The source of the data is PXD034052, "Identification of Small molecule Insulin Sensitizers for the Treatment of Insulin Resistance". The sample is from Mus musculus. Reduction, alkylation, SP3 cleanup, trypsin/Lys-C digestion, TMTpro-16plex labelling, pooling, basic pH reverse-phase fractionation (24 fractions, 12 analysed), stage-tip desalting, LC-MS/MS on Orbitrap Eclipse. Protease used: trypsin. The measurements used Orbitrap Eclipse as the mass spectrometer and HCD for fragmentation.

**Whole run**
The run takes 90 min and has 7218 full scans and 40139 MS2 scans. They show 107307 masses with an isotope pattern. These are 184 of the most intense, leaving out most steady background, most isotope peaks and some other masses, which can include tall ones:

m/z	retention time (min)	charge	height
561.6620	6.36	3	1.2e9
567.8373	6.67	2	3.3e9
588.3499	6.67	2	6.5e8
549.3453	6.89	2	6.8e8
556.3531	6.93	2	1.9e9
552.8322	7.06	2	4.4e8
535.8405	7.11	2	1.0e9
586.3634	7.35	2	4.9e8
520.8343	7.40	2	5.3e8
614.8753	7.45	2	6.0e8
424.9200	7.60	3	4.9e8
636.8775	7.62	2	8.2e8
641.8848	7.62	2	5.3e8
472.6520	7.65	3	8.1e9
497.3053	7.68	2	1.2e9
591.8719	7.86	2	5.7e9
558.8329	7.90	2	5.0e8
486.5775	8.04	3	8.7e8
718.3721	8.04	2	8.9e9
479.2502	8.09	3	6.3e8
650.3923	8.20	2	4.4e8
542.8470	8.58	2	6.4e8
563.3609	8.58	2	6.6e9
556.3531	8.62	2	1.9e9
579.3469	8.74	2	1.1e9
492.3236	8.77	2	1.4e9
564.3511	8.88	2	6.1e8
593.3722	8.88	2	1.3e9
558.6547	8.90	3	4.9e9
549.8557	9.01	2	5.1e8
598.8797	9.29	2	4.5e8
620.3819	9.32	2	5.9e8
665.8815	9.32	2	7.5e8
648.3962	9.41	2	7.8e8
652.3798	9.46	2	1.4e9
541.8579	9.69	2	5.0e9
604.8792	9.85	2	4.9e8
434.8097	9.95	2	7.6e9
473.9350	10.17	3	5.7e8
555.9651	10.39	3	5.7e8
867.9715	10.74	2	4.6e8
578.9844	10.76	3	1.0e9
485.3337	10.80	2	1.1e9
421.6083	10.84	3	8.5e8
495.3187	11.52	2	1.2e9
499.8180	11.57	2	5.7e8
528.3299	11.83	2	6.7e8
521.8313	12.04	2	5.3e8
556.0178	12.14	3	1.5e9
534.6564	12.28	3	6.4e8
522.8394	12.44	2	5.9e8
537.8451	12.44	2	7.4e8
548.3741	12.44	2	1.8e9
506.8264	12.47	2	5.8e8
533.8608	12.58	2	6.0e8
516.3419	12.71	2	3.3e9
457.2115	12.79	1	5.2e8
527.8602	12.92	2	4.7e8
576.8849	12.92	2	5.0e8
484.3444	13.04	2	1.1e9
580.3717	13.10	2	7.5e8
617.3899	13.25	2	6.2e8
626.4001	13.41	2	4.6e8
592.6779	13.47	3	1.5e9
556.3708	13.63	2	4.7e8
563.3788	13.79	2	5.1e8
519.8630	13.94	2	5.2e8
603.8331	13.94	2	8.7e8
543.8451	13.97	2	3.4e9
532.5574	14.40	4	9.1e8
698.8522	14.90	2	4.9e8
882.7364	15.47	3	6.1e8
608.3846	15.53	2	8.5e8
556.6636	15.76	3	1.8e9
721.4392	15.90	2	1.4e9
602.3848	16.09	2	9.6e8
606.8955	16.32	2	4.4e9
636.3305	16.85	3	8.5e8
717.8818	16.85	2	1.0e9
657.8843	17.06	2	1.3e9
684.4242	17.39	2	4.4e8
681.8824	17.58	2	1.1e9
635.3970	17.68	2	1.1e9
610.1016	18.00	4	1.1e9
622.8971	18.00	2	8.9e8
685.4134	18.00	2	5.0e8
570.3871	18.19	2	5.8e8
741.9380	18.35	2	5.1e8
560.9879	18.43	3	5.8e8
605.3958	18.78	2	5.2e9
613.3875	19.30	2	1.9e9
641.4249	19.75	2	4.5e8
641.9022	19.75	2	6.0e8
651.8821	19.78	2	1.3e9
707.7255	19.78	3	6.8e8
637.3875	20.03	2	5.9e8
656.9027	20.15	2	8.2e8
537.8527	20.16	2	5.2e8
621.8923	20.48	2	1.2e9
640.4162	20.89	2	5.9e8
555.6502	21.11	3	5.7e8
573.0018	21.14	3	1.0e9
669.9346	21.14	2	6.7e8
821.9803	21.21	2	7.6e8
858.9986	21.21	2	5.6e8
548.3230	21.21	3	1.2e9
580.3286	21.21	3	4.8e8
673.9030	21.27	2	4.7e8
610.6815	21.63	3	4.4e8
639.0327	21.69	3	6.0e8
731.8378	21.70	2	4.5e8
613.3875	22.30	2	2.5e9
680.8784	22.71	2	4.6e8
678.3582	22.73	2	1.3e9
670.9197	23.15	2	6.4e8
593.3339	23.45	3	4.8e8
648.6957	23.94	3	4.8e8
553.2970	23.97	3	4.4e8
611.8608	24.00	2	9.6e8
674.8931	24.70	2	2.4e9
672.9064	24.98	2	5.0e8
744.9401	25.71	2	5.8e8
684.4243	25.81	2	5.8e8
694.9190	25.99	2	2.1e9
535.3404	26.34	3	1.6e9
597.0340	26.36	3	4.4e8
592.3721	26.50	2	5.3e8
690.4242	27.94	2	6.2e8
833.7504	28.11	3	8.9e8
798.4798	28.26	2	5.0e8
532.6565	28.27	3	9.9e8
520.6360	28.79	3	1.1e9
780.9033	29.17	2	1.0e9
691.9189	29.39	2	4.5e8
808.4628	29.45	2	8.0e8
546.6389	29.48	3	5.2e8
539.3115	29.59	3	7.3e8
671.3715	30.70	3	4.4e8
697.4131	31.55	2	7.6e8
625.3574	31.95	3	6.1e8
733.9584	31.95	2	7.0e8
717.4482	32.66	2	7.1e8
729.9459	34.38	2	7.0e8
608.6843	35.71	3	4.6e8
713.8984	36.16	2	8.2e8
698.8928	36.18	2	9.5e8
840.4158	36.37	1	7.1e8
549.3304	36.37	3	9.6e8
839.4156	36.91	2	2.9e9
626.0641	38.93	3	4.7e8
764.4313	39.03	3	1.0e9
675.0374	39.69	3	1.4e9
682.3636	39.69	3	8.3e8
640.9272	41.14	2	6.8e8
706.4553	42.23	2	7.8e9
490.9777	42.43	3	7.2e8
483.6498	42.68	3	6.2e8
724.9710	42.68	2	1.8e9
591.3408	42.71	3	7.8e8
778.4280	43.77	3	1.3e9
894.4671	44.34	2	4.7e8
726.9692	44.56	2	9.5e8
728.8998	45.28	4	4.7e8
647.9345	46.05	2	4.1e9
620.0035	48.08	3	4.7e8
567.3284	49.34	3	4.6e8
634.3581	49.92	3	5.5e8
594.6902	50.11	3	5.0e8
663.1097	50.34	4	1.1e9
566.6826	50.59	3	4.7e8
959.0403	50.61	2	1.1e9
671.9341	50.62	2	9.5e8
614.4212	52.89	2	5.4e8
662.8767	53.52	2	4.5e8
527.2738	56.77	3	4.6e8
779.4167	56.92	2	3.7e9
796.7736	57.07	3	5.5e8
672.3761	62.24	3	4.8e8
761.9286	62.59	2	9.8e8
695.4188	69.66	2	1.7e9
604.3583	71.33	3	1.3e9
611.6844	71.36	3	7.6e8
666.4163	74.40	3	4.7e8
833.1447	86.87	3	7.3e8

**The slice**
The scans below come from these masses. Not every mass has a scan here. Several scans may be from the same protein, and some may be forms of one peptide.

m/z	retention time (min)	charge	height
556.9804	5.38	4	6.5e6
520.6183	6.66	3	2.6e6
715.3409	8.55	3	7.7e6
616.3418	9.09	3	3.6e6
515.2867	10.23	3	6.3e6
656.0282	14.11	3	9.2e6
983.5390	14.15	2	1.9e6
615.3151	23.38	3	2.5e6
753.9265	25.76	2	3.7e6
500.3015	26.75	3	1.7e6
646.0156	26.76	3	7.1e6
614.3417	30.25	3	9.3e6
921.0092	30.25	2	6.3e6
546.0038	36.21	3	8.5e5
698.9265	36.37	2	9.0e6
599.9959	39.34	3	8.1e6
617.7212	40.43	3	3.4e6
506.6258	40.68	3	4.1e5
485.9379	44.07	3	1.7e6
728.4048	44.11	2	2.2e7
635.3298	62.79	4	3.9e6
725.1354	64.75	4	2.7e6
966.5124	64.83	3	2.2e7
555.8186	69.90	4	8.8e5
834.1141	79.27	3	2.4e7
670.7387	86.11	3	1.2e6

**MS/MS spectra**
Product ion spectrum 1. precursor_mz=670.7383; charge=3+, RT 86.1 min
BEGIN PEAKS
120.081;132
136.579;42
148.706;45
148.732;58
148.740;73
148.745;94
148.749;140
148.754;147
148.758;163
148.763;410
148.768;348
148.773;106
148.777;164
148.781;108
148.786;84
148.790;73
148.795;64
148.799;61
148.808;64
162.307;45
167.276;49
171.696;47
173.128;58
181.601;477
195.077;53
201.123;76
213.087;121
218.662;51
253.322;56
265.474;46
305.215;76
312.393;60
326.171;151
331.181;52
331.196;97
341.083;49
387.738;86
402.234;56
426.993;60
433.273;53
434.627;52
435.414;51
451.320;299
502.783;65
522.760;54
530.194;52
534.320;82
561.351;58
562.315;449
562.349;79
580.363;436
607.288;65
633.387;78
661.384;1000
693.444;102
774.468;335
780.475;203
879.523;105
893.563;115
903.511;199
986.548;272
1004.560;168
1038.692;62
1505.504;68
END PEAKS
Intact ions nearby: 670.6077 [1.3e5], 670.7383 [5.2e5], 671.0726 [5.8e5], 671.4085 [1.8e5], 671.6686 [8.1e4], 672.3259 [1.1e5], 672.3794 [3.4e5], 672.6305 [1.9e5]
Suggested sequence: [+304.2071]-QEVIETLLSLEK[+304.2071] (0.99)
Source protein: 26S proteasome non-ATPase regulatory subunit 12 (Psmd12, Q9D8W5)
Assigned peaks:
* 661.384 = b3
* 562.315 = b2
* 580.363 = y2
* 774.468 = b4
* 451.320 = y1
* 986.548 = b6-18
* 780.475 = y4
* 903.511 = b5
* 1004.560 = b6
* 893.563 = y5
* 693.444 = y3
* 534.320 = a2
* 562.349 = y2-18
* 633.387 = a3
* 305.215 = cleaved tag
* 201.123 = int LS
* 173.128 = int LS-28
* 433.273 = b1

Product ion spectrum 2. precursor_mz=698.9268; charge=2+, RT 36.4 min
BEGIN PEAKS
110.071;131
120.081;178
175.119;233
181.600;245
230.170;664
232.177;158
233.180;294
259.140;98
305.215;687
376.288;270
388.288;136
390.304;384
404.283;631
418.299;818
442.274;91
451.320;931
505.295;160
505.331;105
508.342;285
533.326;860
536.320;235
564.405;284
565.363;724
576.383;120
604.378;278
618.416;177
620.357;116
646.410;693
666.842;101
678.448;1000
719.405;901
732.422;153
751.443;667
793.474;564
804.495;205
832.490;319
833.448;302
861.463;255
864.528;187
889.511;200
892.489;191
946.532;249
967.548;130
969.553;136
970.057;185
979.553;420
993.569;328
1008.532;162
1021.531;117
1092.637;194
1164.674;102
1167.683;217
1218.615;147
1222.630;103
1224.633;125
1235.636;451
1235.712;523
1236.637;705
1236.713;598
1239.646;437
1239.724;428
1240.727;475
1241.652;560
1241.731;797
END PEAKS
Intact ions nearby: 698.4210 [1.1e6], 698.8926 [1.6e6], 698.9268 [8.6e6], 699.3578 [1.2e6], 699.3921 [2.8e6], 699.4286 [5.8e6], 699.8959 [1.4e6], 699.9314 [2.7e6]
Suggested sequence: [+304.2071]-VELWGGK[+304.2071] (0.99)
Source protein: Exportin-T (Xpot, Q9CRT8)
Assigned peaks:
* 451.320 = y1
* 533.326 = b2
* 565.363 = y3
* 646.410 = b3
* 305.215 = cleaved tag
* 751.443 = y4
* 404.283 = b1
* 993.569 = y6
* 832.490 = b4
* 508.342 = y2
* 376.288 = a1
* 946.532 = b6
* 804.495 = a4
* 889.511 = b5
* 864.528 = y5
* 618.416 = a3
* 505.331 = a2

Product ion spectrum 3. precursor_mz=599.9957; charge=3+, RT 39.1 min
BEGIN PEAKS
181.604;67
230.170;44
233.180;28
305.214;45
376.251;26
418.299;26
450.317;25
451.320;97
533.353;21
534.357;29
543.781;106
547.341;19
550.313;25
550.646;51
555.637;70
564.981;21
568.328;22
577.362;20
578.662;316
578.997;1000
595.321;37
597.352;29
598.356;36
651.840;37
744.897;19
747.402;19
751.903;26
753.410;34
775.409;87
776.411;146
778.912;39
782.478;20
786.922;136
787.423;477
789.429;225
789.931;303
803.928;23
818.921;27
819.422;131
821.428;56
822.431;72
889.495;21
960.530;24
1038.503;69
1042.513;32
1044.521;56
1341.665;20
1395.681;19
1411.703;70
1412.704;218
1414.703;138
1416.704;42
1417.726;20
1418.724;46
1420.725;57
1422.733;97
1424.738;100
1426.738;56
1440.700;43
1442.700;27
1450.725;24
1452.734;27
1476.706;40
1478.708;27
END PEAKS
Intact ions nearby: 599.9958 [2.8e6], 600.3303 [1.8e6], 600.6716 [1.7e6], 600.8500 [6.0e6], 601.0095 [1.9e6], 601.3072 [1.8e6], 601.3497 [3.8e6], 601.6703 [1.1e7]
Suggested sequence: not identified

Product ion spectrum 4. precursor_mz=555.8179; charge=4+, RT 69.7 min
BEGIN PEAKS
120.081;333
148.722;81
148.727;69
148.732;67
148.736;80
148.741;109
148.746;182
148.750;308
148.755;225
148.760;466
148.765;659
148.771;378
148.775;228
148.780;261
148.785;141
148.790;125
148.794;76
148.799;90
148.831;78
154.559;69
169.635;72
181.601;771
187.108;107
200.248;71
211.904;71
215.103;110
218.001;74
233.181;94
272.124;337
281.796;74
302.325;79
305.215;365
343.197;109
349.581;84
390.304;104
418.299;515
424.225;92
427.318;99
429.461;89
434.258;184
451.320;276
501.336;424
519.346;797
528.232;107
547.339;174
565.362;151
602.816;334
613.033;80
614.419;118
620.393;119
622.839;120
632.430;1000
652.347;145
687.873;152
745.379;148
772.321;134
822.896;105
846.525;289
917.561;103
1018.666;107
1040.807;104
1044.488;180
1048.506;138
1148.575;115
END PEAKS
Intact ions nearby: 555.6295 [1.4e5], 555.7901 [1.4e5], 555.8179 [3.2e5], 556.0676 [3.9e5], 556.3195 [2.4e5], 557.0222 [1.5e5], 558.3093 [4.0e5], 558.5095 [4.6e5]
Suggested sequence: [+304.2071]-LTIVDAVGFGDQINK[+304.2071] + a sodium ion in place of a proton (+21.982 Da) (site open) (0.90)
Source protein: Septin-8 (Septin8, Q8CHH9)
Assigned peaks:
* 632.430 = b3
* 519.346 = b2
* 418.299 = b1
* 501.336 = b2-18
* 305.215 = cleaved tag
* 602.816 = y8^2+
* 120.081 = immonium F
* 846.525 = b5
* 451.320 = y1
* 687.873 = y10^2+
* 565.362 = y2
* 745.379 = y11^2+
* 652.347 = y9^2+
* 614.419 = b3-18
* 390.304 = a1
* 917.561 = b6

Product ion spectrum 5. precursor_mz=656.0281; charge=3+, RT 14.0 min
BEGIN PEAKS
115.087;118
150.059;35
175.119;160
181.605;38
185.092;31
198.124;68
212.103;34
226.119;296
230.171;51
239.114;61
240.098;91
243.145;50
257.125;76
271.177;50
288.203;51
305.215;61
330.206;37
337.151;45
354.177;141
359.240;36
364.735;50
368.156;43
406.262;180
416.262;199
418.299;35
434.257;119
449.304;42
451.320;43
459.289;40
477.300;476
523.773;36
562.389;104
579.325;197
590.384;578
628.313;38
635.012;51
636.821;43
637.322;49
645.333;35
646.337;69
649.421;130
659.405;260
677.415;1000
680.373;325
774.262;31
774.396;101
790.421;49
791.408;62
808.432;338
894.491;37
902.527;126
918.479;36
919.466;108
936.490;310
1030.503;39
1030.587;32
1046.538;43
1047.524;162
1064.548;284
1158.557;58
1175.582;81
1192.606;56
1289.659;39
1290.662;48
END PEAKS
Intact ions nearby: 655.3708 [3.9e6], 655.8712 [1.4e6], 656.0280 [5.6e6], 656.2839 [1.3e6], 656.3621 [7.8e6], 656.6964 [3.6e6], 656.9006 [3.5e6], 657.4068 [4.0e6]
Suggested sequence: [+304.2071]-TALSPQQQQTYGAIR (0.99)
Source protein: Mechanosensitive cation channel TMEM63A (Tmem63a, Q91YT8)
Assigned peaks:
* 677.415 = b4
* 590.384 = b3
* 477.300 = b2
* 808.432 = y7
* 680.373 = y6
* 936.490 = y8
* 226.119 = int PQ
* 1064.548 = y9
* 659.405 = b4-18
* 416.262 = y4
* 579.325 = y5
* 406.262 = b1
* 1047.524 = y9-17
* 175.119 = y1
* 354.177 = int PQQ
* 649.421 = a4
* 902.527 = b6
* 919.466 = y8-17
* 562.389 = a3
* 1175.582 = y10-17
* 257.125 = int QQ
* 198.124 = int PQ-28
* 791.408 = y7-17
* 305.215 = cleaved tag
* 1192.606 = y10
* 288.203 = y2
* 271.177 = y2-17
* 790.421 = y7-18
* 637.322 = y11-17^2+ isotope
* 1290.662 = y11 isotope
* 1046.538 = y9-18
* 636.821 = y11-17^2+
* 449.304 = a2
* 459.289 = b2-18
* 1289.659 = y11
* 359.240 = y3
* 523.773 = y9-18^2+
* 918.479 = y8-18
* 645.333 = y11^2+
* 1030.587 = b7
* 185.092 = int SP

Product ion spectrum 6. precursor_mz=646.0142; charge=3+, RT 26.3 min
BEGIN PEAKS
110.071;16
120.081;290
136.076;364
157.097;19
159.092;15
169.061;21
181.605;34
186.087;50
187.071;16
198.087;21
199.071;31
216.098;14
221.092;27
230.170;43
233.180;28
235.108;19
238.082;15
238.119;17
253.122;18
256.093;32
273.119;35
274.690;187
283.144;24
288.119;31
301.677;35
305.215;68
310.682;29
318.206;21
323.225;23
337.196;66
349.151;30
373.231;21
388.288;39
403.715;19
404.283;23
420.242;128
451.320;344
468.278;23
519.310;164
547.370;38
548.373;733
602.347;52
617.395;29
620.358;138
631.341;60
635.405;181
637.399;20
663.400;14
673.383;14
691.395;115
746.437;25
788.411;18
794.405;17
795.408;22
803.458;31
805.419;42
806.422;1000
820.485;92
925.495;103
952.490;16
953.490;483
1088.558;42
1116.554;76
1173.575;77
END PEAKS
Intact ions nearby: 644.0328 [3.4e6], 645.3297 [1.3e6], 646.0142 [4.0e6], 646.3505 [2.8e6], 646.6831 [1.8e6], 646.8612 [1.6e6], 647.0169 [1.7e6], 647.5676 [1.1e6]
Suggested sequence: [+304.2071]-DVTADFYGQSPK[+304.2071] (0.99)
Source protein: Dipeptidyl peptidase 2 (Dpp7, Q9ET22)
Assigned peaks:
* 806.422 = b5
* 548.373 = y2
* 953.490 = b6
* 136.076 = immonium Y
* 451.320 = y1
* 120.081 = immonium F
* 274.690 = y2^2+
* 635.405 = y3
* 519.310 = b2
* 620.358 = b3
* 420.242 = b1
* 691.395 = b4
* 925.495 = a6
* 820.485 = y5
* 1173.575 = b8
* 1116.554 = b7
* 305.215 = cleaved tag
* 602.347 = b3-18
* 186.087 = int GQ
* 1088.558 = a7
* 273.119 = int GQS
* 288.119 = int TAD
* 803.458 = y5-17
* 349.151 = int YGQ
* 617.395 = y3-18
* 221.092 = int YG
* 746.437 = y4-17
* 373.231 = y4-18^2+
* 318.206 = y3^2+
* 198.087 = int QS-18
* 788.411 = b5-18
* 187.071 = int AD
* 216.098 = int QS
* 663.400 = a4
* 673.383 = b4-18

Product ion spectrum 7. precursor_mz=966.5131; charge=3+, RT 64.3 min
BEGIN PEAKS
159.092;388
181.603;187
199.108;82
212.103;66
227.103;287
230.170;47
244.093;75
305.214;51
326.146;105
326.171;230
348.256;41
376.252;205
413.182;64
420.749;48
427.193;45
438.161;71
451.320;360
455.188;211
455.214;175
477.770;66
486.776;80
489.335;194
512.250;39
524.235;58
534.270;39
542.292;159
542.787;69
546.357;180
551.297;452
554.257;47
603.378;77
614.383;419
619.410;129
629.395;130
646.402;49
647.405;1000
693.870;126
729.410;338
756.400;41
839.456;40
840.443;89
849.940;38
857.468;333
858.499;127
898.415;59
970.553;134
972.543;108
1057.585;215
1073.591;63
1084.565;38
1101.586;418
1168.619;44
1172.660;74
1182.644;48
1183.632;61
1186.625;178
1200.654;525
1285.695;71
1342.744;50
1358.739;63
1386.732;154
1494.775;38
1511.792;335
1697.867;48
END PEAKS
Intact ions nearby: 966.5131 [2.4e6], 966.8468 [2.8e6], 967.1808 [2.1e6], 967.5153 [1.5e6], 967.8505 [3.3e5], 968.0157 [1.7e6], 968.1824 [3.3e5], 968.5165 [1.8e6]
Suggested sequence: [+304.2071]-ALGTPNNEVWPEVESLQDYK[+304.2071] (0.99)
Source protein: Cyclin-dependent kinase 1 (Cdk1, P11440)
Assigned peaks:
* 647.405 = b4
* 1200.654 = b9
* 614.383 = y2
* 1101.586 = b8
* 159.092 = immonium W
* 451.320 = y1
* 729.410 = y3
* 1511.792 = y10
* 857.468 = y4
* 227.103 = int PE
* 326.171 = int PEV
* 1057.585 = y6
* 455.188 = int PNNE
* 376.252 = b1
* 489.335 = b2
* 546.357 = b3
* 1186.625 = y7
* 455.214 = int PEVE
* 1386.732 = b10
* 970.553 = y5
* 629.395 = b4-18
* 619.410 = a4
* 858.499 = b6
* 972.543 = b7
* 326.146 = int PNN
* 840.443 = y4-17
* 199.108 = int TP
* 244.093 = int NE
* 1172.660 = a9
* 1285.695 = y8
* 212.103 = int PN
* 413.182 = int WPE
* 1073.591 = a8
* 1358.739 = a10
* 1183.632 = b9-17
* 305.214 = cleaved tag
* 1697.867 = y11
* 1182.644 = b9-18
* 554.257 = int PNNEV
* 427.193 = int TPNN
* 1168.619 = y7-18
* 348.256 = a1
* 756.400 = y10^2+
* 839.456 = y4-18
* 512.250 = int EVWP
* 1494.775 = y10-17
* 1084.565 = b8-17

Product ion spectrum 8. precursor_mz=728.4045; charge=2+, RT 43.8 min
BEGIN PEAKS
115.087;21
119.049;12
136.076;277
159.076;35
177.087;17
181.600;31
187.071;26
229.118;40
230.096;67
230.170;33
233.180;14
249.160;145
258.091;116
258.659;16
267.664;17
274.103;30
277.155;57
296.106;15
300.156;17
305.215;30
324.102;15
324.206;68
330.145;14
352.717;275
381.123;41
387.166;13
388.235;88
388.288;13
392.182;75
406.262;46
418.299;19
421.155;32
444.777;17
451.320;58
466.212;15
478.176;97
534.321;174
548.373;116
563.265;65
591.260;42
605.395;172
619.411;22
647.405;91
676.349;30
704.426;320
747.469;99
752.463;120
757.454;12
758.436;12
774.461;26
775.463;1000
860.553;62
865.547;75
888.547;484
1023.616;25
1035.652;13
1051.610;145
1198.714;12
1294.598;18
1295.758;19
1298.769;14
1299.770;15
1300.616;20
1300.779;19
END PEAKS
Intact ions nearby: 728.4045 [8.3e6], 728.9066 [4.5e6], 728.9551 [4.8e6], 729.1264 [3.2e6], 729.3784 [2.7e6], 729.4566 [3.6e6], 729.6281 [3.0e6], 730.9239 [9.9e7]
Suggested sequence: [+304.2071]-TQLGAIYIDAS (0.99)
Source protein: Nuclear transport factor 2 (Nutf2, P61971)
Assigned peaks:
* 775.463 = b5
* 888.547 = b6
* 704.426 = b4
* 136.076 = immonium Y
* 534.321 = b2
* 1051.610 = b7
* 249.160 = int IY-28
* 747.469 = a5
* 647.405 = b3
* 392.182 = int YID
* 860.553 = a6
* 277.155 = int IY
* 406.262 = b1
* 229.118 = int ID
* 159.076 = y2-18
* 305.215 = cleaved tag
* 274.103 = y3-18
* 187.071 = int DA
* 1023.616 = a7
* 619.411 = a3
* 177.087 = y2
* 300.156 = int IDA
* 757.454 = b5-18
* 758.436 = b5-17

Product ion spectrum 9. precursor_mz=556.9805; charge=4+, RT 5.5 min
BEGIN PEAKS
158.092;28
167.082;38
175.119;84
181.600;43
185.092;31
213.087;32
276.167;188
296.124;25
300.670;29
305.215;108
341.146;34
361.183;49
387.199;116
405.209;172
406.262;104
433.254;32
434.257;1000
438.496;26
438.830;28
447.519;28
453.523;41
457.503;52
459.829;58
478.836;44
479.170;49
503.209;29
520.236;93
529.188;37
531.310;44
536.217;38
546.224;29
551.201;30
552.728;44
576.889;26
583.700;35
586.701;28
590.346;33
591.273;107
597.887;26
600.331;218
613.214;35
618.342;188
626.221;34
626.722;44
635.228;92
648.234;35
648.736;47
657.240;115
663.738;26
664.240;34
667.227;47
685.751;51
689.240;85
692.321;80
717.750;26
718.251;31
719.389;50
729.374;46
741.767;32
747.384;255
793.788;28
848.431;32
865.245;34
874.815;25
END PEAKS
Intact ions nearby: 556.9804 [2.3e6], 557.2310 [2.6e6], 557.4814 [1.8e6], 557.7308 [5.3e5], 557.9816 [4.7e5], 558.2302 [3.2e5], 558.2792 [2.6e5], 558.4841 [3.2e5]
Suggested sequence: no reliable match

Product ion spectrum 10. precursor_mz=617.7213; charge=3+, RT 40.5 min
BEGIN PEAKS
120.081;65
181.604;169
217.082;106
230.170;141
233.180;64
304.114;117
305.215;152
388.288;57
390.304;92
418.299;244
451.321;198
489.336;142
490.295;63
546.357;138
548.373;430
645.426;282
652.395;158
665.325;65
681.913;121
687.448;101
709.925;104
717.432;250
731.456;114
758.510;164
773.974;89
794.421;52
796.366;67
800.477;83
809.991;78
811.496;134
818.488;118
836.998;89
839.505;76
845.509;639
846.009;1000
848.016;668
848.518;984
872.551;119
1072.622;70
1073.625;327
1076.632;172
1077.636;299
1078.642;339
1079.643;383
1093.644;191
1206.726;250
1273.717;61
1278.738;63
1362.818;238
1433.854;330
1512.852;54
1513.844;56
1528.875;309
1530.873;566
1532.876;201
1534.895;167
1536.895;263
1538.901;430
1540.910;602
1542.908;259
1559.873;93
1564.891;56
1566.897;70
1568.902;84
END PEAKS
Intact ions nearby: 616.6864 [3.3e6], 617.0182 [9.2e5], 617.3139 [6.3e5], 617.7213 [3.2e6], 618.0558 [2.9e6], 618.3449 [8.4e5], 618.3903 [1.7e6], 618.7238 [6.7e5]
Suggested sequence: [+304.2071]-LAGVINFQRPK[+304.2071] (0.99)
Source protein: 26S proteasome non-ATPase regulatory subunit 12 (Psmd12, Q9D8W5)
Assigned peaks:
* 548.373 = y2
* 1433.854 = y10
* 645.426 = b4
* 1206.726 = y7
* 717.432 = y10^2+
* 418.299 = b1
* 1362.818 = y9
* 451.321 = y1
* 1093.644 = y6
* 758.510 = b5
* 652.395 = b9^2+
* 305.215 = cleaved tag
* 489.336 = b2
* 546.357 = b3
* 681.913 = y9^2+
* 872.551 = b6
* 687.448 = y3-17
* 390.304 = a1
* 120.081 = immonium F

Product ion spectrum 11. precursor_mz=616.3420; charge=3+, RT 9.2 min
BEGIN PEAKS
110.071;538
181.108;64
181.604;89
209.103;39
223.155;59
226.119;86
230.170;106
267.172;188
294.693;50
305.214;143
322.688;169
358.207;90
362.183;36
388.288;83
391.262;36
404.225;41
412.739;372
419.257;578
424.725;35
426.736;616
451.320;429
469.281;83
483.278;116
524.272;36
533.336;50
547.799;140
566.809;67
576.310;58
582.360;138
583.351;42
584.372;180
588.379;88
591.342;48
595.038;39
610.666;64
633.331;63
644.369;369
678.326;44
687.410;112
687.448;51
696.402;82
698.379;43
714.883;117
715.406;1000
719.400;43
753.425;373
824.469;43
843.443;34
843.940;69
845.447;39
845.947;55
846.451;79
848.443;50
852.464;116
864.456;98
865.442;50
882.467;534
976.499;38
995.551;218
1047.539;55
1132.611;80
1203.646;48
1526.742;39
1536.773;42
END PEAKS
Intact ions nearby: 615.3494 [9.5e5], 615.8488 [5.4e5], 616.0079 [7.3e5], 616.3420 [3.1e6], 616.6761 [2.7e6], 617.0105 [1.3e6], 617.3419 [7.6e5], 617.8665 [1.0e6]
Suggested sequence: [+304.2071]-NPQAHIEGNMK[+304.2071] (0.99)
Source protein: GDP-mannose 4,6 dehydratase (Gmds, Q8K0C9)
Assigned peaks:
* 715.406 = b4
* 426.736 = b5^2+
* 419.257 = b1
* 110.071 = immonium H
* 882.467 = y5
* 451.320 = y1
* 753.425 = y4
* 644.369 = b3
* 995.551 = y6
* 305.214 = cleaved tag
* 547.799 = b7^2+
* 582.360 = y2
* 714.883 = y10^2+
* 852.464 = b5
* 483.278 = b6^2+
* 687.410 = a4
* 864.456 = y5-18
* 226.119 = int PQ
* 696.402 = y3
* 1132.611 = y7
* 566.809 = y7^2+
* 181.108 = int AH-28
* 610.666 = p-17^3+
* 633.331 = b9^2+
* 576.310 = b8^2+
* 865.442 = y5-17
* 1203.646 = y8
* 698.379 = b4-17
* 824.469 = a5
* 209.103 = int AH
* 391.262 = a1
Looks chimeric with: [+304.2071]-TANQEQAIVHK[+304.2071]/3 at m/z 616.36, with y2 588.379, b3 591.342, y3 687.448, b4 719.400, b5 848.443, b6 976.499, b7 1047.539

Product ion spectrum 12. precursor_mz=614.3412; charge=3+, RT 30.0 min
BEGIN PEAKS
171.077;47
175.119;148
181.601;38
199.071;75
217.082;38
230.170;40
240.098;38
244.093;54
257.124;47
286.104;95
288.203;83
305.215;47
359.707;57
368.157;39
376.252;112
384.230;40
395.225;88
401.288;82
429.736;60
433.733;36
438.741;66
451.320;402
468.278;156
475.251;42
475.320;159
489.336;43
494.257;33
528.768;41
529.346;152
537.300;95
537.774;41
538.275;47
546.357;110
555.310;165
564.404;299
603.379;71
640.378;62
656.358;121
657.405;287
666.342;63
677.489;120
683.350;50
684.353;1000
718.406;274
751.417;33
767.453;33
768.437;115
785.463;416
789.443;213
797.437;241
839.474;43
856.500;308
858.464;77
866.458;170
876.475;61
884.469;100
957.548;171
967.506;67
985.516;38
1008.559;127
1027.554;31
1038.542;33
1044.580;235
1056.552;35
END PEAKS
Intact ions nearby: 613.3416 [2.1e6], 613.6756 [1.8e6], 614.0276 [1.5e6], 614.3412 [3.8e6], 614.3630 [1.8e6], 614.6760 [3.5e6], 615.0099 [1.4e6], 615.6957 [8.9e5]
Suggested sequence: [+304.2071]-YSELSTAQQQLIR (0.99)
Source protein: Exportin-T (Xpot, Q9CRT8)
Assigned peaks:
* 684.353 = b3
* 785.463 = y6
* 856.500 = y7
* 657.405 = y5
* 797.437 = b4
* 1044.580 = y9
* 957.548 = y8
* 866.458 = b5-18
* 555.310 = b2
* 468.278 = b1
* 529.346 = y4
* 175.119 = y1
* 656.358 = a3
* 768.437 = y6-17
* 884.469 = b5
* 537.300 = b2-18
* 288.203 = y2
* 401.288 = y3
* 199.071 = int SE-18
* 967.506 = b6-18
* 666.342 = b3-18
* 640.378 = y5-17
* 257.124 = int QQ
* 305.215 = cleaved tag
* 839.474 = y7-17
* 217.082 = int SE
* 985.516 = b6
* 1056.552 = b7
* 1038.542 = b7-18
* 1027.554 = y9-17

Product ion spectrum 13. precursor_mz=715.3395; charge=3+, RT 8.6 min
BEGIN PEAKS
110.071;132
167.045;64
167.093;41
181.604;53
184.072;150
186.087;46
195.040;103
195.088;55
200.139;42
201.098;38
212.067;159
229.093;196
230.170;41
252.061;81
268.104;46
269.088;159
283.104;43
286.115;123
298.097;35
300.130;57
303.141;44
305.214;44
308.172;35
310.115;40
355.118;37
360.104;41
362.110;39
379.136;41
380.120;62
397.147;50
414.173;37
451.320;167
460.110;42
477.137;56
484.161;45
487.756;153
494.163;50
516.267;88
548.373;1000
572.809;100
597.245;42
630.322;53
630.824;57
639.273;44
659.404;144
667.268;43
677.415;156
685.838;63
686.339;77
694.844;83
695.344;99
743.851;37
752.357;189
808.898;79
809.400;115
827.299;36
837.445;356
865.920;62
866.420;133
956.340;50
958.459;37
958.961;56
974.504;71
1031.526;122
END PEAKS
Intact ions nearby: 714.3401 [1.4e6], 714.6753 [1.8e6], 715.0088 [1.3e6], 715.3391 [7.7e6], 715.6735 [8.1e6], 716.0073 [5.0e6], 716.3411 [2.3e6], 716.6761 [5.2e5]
Suggested sequence: NNGQNLDEDLGHC[+57.0215]EPK[+304.2071] (0.99)
Source protein: GrpE protein homolog 1, mitochondrial (Grpel1, Q99LP6)
Assigned peaks:
* 548.373 = y2
* 837.445 = y4
* 229.093 = b2
* 752.357 = y10^2+
* 451.320 = y1
* 269.088 = b3-17
* 212.067 = b2-17
* 677.415 = y3
* 487.756 = y5^2+
* 659.404 = y3-18
* 110.071 = immonium H
* 286.115 = b3
* 1031.526 = y6
* 809.400 = y11^2+ isotope
* 572.809 = y7^2+
* 695.344 = y9^2+ isotope
* 516.267 = y6^2+
* 694.844 = y9^2+
* 808.898 = y11^2+
* 686.339 = y9-18^2+ isotope
* 974.504 = y5
* 685.838 = y9-18^2+
* 865.920 = y12^2+
* 300.130 = int NGQ
* 630.824 = y8^2+ isotope
* 958.961 = y14^2+ isotope
* 195.088 = int GH
* 630.322 = y8^2+
* 397.147 = b4-17
* 186.087 = int GQ
* 268.104 = b3-18
* 484.161 = int GHC[+57.0215]E
* 305.214 = cleaved tag
* 360.104 = int DED
* 167.093 = int GH-28
* 201.098 = a2
* 958.459 = y14^2+
* 355.118 = int GHC[+57.0215]
* 414.173 = b4
* 308.172 = int LGH
* 298.097 = int HC[+57.0215]

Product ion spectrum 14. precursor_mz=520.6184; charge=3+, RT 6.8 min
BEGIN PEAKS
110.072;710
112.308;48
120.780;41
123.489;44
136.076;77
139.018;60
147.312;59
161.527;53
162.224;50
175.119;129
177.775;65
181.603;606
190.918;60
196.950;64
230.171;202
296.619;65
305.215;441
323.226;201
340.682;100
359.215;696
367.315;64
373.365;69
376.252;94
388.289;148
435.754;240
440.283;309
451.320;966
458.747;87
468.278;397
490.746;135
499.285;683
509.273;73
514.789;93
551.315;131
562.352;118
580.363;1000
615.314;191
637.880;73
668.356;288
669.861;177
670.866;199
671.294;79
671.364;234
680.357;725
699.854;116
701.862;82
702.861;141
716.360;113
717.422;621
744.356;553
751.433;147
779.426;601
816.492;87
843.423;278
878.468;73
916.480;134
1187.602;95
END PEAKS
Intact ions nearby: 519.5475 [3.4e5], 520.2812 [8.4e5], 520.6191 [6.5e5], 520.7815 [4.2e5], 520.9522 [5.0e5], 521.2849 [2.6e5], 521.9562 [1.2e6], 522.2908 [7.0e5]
Suggested sequence: [+304.2071]-YM[+15.9949]EVHEK[+304.2071] (0.99)
Source protein: Tyrosine-protein phosphatase non-receptor type 23 (Ptpn23, Q6PB44)
Assigned peaks:
* 580.363 = y2
* 451.320 = y1
* 680.357 = b3-64
* 110.072 = immonium H
* 359.215 = y3^2+
* 499.285 = p-64^3+
* 717.422 = y3
* 779.426 = b4-64
* 744.356 = b3
* 305.215 = cleaved tag
* 468.278 = b1
* 440.283 = a1
* 843.423 = b4
* 615.314 = b2
* 490.746 = b5^2+
* 916.480 = b5-64
* 551.315 = b2-64
* 562.352 = y2-18
* 716.360 = a3
* 816.492 = y4
* 136.076 = immonium Y

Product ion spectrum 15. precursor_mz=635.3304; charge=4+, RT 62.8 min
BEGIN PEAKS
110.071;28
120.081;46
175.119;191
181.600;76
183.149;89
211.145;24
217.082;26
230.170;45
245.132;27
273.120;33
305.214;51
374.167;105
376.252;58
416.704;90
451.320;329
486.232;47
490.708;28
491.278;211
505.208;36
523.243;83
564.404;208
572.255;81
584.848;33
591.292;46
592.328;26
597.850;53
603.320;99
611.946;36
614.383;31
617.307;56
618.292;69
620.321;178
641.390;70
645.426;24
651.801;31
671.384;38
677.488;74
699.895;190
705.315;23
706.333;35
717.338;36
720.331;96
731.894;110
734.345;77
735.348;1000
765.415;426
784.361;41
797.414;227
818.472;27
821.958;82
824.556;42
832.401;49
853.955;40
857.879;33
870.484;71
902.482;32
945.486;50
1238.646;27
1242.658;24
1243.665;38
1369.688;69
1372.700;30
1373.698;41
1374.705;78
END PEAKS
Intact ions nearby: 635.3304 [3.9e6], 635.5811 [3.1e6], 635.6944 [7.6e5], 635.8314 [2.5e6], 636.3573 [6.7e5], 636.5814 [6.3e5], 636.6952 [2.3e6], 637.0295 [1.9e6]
Suggested sequence: unassigned

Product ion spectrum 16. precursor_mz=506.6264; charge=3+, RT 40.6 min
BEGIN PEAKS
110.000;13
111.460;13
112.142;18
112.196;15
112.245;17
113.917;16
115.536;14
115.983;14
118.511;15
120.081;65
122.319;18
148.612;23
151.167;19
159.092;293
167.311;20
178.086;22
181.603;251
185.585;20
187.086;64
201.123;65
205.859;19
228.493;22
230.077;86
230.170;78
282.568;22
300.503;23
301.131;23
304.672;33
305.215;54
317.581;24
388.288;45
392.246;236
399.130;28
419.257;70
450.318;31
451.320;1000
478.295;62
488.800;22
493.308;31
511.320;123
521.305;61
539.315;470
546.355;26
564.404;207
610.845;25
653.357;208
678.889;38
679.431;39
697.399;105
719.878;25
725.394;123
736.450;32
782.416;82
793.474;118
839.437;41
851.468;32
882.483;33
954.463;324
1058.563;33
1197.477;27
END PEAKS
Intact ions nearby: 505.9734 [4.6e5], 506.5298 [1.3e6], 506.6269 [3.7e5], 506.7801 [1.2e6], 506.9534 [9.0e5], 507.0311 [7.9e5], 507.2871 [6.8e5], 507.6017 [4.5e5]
Suggested sequence: [+304.2071]-SFWGGDLK[+304.2071] (0.99)
Source protein: Dipeptidyl peptidase 2 (Dpp7, Q9ET22)
Assigned peaks:
* 451.320 = y1
* 539.315 = b2
* 954.463 = b6
* 159.092 = immonium W
* 392.246 = b1
* 564.404 = y2
* 725.394 = b3
* 511.320 = a2
* 793.474 = y5
* 697.399 = a3
* 230.077 = int GGD
* 782.416 = b4
* 120.081 = immonium F
* 521.305 = b2-18
* 305.215 = cleaved tag
* 839.437 = b5
* 679.431 = y3
* 736.450 = y4
* 301.131 = int WGG

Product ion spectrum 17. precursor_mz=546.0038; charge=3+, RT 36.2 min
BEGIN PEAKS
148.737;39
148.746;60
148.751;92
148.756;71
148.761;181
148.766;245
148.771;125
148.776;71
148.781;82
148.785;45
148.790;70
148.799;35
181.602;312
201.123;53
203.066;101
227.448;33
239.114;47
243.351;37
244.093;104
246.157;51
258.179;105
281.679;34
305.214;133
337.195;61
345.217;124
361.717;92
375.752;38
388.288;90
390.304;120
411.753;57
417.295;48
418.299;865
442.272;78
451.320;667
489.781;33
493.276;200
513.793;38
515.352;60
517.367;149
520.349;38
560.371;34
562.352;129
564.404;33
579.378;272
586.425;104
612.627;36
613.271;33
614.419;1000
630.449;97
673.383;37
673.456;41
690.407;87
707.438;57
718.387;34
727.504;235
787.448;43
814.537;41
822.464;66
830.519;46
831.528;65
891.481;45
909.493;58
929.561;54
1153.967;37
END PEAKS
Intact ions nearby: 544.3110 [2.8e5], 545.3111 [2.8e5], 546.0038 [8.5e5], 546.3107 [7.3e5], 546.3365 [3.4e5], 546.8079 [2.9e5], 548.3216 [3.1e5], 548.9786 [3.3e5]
Suggested sequence: [+304.2071]-LPVLSDQQK[+304.2071] (0.99)
Source protein: Exportin-T (Xpot, Q9CRT8)
Assigned peaks:
* 614.419 = b3
* 418.299 = b1
* 451.320 = y1
* 579.378 = y2
* 727.504 = b4
* 305.214 = cleaved tag
* 562.352 = y2-17
* 390.304 = a1
* 244.093 = int DQ
* 586.425 = a3
* 203.066 = int SD
* 690.407 = y3-17
* 822.464 = y4
* 515.352 = b2
* 909.493 = y5
* 707.438 = y3
* 929.561 = b6
* 201.123 = int LS
* 891.481 = y5-18
* 814.537 = b5
* 281.679 = y2-17^2+

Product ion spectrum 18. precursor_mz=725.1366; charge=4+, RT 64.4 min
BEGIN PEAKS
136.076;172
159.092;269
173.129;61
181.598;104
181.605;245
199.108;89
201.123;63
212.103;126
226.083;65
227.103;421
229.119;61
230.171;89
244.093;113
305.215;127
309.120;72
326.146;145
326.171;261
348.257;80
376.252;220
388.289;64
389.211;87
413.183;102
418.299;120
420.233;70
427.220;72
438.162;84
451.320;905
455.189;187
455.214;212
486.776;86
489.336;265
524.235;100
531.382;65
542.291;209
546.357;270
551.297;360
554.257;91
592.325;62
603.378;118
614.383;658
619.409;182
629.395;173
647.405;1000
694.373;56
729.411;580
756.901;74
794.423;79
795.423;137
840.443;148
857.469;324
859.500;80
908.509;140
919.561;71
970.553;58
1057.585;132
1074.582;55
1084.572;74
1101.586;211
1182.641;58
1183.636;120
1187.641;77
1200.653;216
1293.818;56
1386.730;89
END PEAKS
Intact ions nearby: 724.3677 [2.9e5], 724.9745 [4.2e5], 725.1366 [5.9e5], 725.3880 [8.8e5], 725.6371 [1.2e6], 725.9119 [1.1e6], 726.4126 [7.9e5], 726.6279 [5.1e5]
The same neutral mass as scan 7, in a different charge state and at about the same time. Shared peaks include scan 7's b9, b10, y1, y2, y3, y4, y5 and y6.
Suggested sequence: [+304.2071]-ALGTPNNEVWPEVESLQDYK[+304.2071] (0.99)
Source protein: Cyclin-dependent kinase 1 (Cdk1, P11440)
Assigned peaks:
* 647.405 = b4
* 451.320 = y1
* 614.383 = y2
* 729.411 = y3
* 227.103 = int PE
* 857.469 = y4
* 546.357 = b3
* 159.092 = immonium W
* 489.336 = b2
* 326.171 = int PEV
* 376.252 = b1
* 1200.653 = b9
* 455.214 = int PEVE
* 1101.586 = b8
* 455.189 = int PNNE
* 619.409 = a4
* 629.395 = b4-18
* 136.076 = immonium Y
* 840.443 = y4-17
* 326.146 = int PNN
* 1057.585 = y6
* 305.215 = cleaved tag
* 212.103 = int PN
* 1183.636 = b9-17
* 244.093 = int NE
* 413.183 = int WPE
* 554.257 = int PNNEV
* 1386.730 = b10
* 199.108 = int TP
* 348.257 = a1
* 420.233 = y4-18^2+
* 226.083 = int NE-18
* 201.123 = int SL
* 173.129 = int SL-28
* 229.119 = int EV
* 970.553 = y5
* 1182.641 = b9-18

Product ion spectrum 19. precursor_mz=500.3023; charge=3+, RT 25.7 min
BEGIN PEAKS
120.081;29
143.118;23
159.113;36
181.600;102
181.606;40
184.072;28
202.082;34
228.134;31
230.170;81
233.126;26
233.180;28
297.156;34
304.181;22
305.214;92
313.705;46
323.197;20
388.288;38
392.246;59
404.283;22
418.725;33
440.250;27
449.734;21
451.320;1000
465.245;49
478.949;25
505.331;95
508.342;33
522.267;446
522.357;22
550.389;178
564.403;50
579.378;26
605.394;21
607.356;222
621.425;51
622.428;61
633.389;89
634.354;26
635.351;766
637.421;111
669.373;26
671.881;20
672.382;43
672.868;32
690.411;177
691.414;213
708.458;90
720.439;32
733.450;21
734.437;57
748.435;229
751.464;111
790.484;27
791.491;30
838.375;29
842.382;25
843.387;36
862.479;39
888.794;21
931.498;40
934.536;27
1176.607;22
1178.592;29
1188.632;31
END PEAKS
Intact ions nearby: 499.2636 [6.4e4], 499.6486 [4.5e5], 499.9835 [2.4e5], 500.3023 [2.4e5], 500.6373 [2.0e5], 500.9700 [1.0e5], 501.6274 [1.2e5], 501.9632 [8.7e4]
Suggested sequence: [+304.2071]-C[+57.0215]GLINSVK[+304.2071] (0.99)
Source protein: GDP-mannose 4,6 dehydratase (Gmds, Q8K0C9)
Assigned peaks:
* 451.320 = y1
* 635.351 = b3
* 522.267 = b2
* 748.435 = b4
* 607.356 = a3
* 550.389 = y2
* 751.464 = y4
* 637.421 = y3
* 305.214 = cleaved tag
* 734.437 = y4-17
* 465.245 = b1
* 931.498 = b6-18
* 862.479 = b5
* 202.082 = int NS
* 720.439 = a4
* 228.134 = int IN
* 184.072 = int NS-18
* 733.450 = y4-18

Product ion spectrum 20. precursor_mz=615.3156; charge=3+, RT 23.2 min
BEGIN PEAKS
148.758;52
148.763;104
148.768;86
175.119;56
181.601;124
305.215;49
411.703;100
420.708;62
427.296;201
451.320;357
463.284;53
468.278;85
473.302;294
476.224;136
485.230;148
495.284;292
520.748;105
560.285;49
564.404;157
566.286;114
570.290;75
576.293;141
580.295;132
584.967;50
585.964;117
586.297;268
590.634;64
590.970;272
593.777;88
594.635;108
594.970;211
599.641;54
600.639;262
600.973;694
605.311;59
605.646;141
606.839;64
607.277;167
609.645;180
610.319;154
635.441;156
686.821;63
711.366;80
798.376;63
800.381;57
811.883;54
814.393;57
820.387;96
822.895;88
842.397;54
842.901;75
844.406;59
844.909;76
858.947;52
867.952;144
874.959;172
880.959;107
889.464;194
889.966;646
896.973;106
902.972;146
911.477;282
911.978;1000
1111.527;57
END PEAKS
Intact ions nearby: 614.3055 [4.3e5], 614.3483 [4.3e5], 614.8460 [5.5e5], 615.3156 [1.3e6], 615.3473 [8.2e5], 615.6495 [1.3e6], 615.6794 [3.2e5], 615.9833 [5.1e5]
Suggested sequence: [+304.2071]-ELQEAQ[+0.9840]EHDARGR (0.40)
Source protein: Tyrosine-protein phosphatase non-receptor type 23 (Ptpn23, Q6PB44), if the peptide is right
Assigned peaks:
* 485.230 = y8^2+
* 476.224 = y8-18^2+
* 520.748 = y9^2+
* 411.703 = y7-18^2+
* 711.366 = y6
* 420.708 = y7^2+
* 175.119 = y1
* 305.215 = cleaved tag

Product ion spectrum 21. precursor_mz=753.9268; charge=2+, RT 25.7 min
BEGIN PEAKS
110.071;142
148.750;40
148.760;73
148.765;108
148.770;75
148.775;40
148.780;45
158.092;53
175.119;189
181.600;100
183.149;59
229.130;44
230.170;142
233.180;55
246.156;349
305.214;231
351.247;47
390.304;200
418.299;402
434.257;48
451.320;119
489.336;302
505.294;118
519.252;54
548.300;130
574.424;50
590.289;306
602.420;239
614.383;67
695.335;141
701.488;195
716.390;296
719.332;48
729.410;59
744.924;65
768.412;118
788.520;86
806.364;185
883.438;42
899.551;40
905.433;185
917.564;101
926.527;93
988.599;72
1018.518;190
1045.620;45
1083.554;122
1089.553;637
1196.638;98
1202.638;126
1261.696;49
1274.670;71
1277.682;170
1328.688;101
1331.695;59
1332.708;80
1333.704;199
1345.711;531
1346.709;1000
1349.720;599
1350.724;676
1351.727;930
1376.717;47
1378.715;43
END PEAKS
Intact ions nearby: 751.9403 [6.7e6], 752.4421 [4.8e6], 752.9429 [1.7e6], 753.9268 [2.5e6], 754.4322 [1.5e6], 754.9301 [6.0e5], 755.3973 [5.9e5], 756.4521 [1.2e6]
Suggested sequence: [+304.2071]-IALVSEAGSEAR (0.99)
Source protein: Mechanosensitive cation channel TMEM63A (Tmem63a, Q91YT8)
Assigned peaks:
* 1089.553 = y11
* 418.299 = b1
* 246.156 = y2
* 590.289 = y6
* 489.336 = b2
* 602.420 = b3
* 305.214 = cleaved tag
* 390.304 = a1
* 701.488 = b4
* 1018.518 = y10
* 175.119 = y1
* 806.364 = y8
* 905.433 = y9
* 917.564 = b6
* 788.520 = b5
* 988.599 = b7
* 744.924 = p-18^2+
* 519.252 = y5
* 158.092 = y1-17
* 574.424 = a3
* 1261.696 = b10
* 719.332 = y7
* 1045.620 = b8
* 229.130 = y2-17
* 899.551 = b6-18

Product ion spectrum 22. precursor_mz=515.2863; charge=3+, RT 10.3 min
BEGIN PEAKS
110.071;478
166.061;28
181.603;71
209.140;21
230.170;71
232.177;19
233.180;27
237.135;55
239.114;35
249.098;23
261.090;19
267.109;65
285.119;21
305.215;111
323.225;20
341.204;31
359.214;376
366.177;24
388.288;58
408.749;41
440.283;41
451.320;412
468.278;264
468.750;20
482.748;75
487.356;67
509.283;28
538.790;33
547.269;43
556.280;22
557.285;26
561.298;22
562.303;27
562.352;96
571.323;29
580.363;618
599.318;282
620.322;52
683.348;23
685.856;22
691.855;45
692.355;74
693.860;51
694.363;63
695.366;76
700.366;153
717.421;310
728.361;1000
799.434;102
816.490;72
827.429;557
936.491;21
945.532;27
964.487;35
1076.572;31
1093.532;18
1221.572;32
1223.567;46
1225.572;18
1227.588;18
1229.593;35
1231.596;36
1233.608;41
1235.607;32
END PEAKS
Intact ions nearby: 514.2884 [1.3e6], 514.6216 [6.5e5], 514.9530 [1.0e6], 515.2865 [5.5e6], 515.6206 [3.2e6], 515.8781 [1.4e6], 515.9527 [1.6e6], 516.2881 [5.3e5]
Compared with scan 14, this peptide measures about 16.00 Da lighter. The peaks in common include that scan's b1, y1, y2, y3, y3^2+ and y4. Shifted by that mass, divided by the ion's charge: that scan's b2 to 599.318, b3 to 728.361, b4 to 827.429, b5^2+ to 482.748.
Suggested sequence: [+304.2071]-YMEVHEK[+304.2071] (0.99)
Source protein: Tyrosine-protein phosphatase non-receptor type 23 (Ptpn23, Q6PB44)
Assigned peaks:
* 728.361 = b3
* 580.363 = y2
* 827.429 = b4
* 110.071 = immonium H
* 451.320 = y1
* 359.214 = y3^2+
* 717.421 = y3
* 599.318 = b2
* 468.278 = b1
* 700.366 = a3
* 305.215 = cleaved tag
* 799.434 = a4
* 562.352 = y2-18
* 482.748 = b5^2+
* 816.490 = y4
* 267.109 = int HE
* 237.135 = int VH
* 547.269 = b6^2+
* 408.749 = y4^2+
* 440.283 = a1
* 964.487 = b5
* 239.114 = int HE-28
* 538.790 = y6^2+
* 1076.572 = y6
* 571.323 = a2
* 509.283 = p-18^3+
* 945.532 = y5
* 366.177 = int EVH
* 249.098 = int HE-18
* 936.491 = a5
* 209.140 = int VH-28
* 261.090 = int ME
* 1093.532 = b6

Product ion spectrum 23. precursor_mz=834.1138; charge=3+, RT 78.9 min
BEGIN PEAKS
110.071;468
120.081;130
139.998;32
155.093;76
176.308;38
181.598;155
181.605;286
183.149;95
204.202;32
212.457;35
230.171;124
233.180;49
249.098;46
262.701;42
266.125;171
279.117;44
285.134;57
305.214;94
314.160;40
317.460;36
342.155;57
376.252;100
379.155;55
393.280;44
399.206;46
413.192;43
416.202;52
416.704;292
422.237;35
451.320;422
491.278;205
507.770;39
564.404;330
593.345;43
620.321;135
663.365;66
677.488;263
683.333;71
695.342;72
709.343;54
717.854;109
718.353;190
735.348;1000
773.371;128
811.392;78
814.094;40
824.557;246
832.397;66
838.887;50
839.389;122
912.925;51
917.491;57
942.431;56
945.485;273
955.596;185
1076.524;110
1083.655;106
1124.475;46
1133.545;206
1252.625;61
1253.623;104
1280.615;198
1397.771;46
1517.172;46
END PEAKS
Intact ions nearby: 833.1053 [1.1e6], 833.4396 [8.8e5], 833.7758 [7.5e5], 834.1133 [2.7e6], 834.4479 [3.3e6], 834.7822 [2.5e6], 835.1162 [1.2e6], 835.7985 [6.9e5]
Suggested sequence: [+304.2071]-ADEDPIMGFHQMFLLK[+304.2071] (0.99)
Source protein: Nuclear transport factor 2 (Nutf2, P61971)
Assigned peaks:
* 735.348 = b4
* 110.071 = immonium H
* 451.320 = y1
* 564.404 = y2
* 945.485 = b6
* 677.488 = y3
* 824.557 = y4
* 1133.545 = b8
* 491.278 = b2
* 1280.615 = b9
* 955.596 = y5
* 266.125 = int HQ
* 620.321 = b3
* 120.081 = immonium F
* 773.371 = b11^2+
* 1076.524 = b7
* 1083.655 = y6
* 376.252 = b1
* 305.214 = cleaved tag
* 683.333 = int PIMGFH
* 832.397 = b5
* 1252.625 = a9
* 342.155 = int GFH
* 917.491 = a6
* 285.134 = int FH
* 709.343 = b10^2+
* 838.887 = b12^2+
* 399.206 = int PIMG
* 279.117 = int MF
* 413.192 = int FHQ

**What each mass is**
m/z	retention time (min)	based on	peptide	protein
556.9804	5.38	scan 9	unassigned	-
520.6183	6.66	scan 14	[+304.2071]-YM[+15.9949]EVHEK[+304.2071]	Ptpn23
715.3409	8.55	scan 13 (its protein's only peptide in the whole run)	NNGQNLDEDLGHC[+57.0215]EPK[+304.2071]	Grpel1 (rests on one peptide)
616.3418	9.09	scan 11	[+304.2071]-NPQAHIEGNMK[+304.2071]	Gmds
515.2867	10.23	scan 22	[+304.2071]-YMEVHEK[+304.2071]	Ptpn23
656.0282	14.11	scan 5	[+304.2071]-TALSPQQQQTYGAIR	Tmem63a
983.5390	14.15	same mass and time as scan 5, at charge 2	[+304.2071]-TALSPQQQQTYGAIR	Tmem63a
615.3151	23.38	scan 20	[+304.2071]-ELQEAQ[+0.9840]EHDARGR (only a guess)	Ptpn23, if the peptide is right
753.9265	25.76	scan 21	[+304.2071]-IALVSEAGSEAR	Tmem63a
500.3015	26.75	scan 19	[+304.2071]-C[+57.0215]GLINSVK[+304.2071]	Gmds
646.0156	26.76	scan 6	[+304.2071]-DVTADFYGQSPK[+304.2071]	Dpp7
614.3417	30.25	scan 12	[+304.2071]-YSELSTAQQQLIR	Xpot
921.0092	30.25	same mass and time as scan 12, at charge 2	[+304.2071]-YSELSTAQQQLIR	Xpot
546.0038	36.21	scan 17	[+304.2071]-LPVLSDQQK[+304.2071]	Xpot
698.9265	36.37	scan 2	[+304.2071]-VELWGGK[+304.2071]	Xpot
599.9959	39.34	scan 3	unassigned	-
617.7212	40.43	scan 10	[+304.2071]-LAGVINFQRPK[+304.2071]	Psmd12
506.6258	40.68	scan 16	[+304.2071]-SFWGGDLK[+304.2071]	Dpp7
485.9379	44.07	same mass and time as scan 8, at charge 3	[+304.2071]-TQLGAIYIDAS	Nutf2
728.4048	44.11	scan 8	[+304.2071]-TQLGAIYIDAS	Nutf2
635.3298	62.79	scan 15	unassigned	-
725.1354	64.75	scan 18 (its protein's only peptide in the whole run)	[+304.2071]-ALGTPNNEVWPEVESLQDYK[+304.2071]	Cdk1 (rests on one peptide)
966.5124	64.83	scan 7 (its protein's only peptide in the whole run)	[+304.2071]-ALGTPNNEVWPEVESLQDYK[+304.2071]	Cdk1 (rests on one peptide)
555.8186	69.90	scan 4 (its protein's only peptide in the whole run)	[+304.2071]-LTIVDAVGFGDQINK[+304.2071] plus a sodium ion in place of a proton (+21.982 Da), site not determined	Septin8 (rests on one peptide)
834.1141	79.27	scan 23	[+304.2071]-ADEDPIMGFHQMFLLK[+304.2071]	Nutf2
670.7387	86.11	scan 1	[+304.2071]-QEVIETLLSLEK[+304.2071]	Psmd12

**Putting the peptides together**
- Scans 1 and 10: 2 peptides of 26S proteasome non-ATPase regulatory subunit 12 (Psmd12, Q9D8W5). These scans cover residues 41-52 and 409-419 of its 456 residues.
- Scans 2, 12 and 17: 3 peptides of Exportin-T (Xpot, Q9CRT8). These scans cover residues 68-80, 362-370 and 854-860 of its 963 residues.
- Scans 5 and 21: 2 peptides of Mechanosensitive cation channel TMEM63A (Tmem63a, Q91YT8). These scans cover residues 81-92 and 764-778 of its 804 residues.
- Scans 6 and 16: 2 peptides of Dipeptidyl peptidase 2 (Dpp7, Q9ET22). These scans cover residues 214-225 and 408-415 of its 506 residues.
- Scans 8 and 23: 2 peptides of Nuclear transport factor 2 (Nutf2, P61971). These scans cover residues 27-37 and 91-106 of its 127 residues.
- Scans 11 and 19: 2 peptides of GDP-mannose 4,6 dehydratase (Gmds, Q8K0C9). These scans cover residues 71-81 and 142-149 of its 372 residues.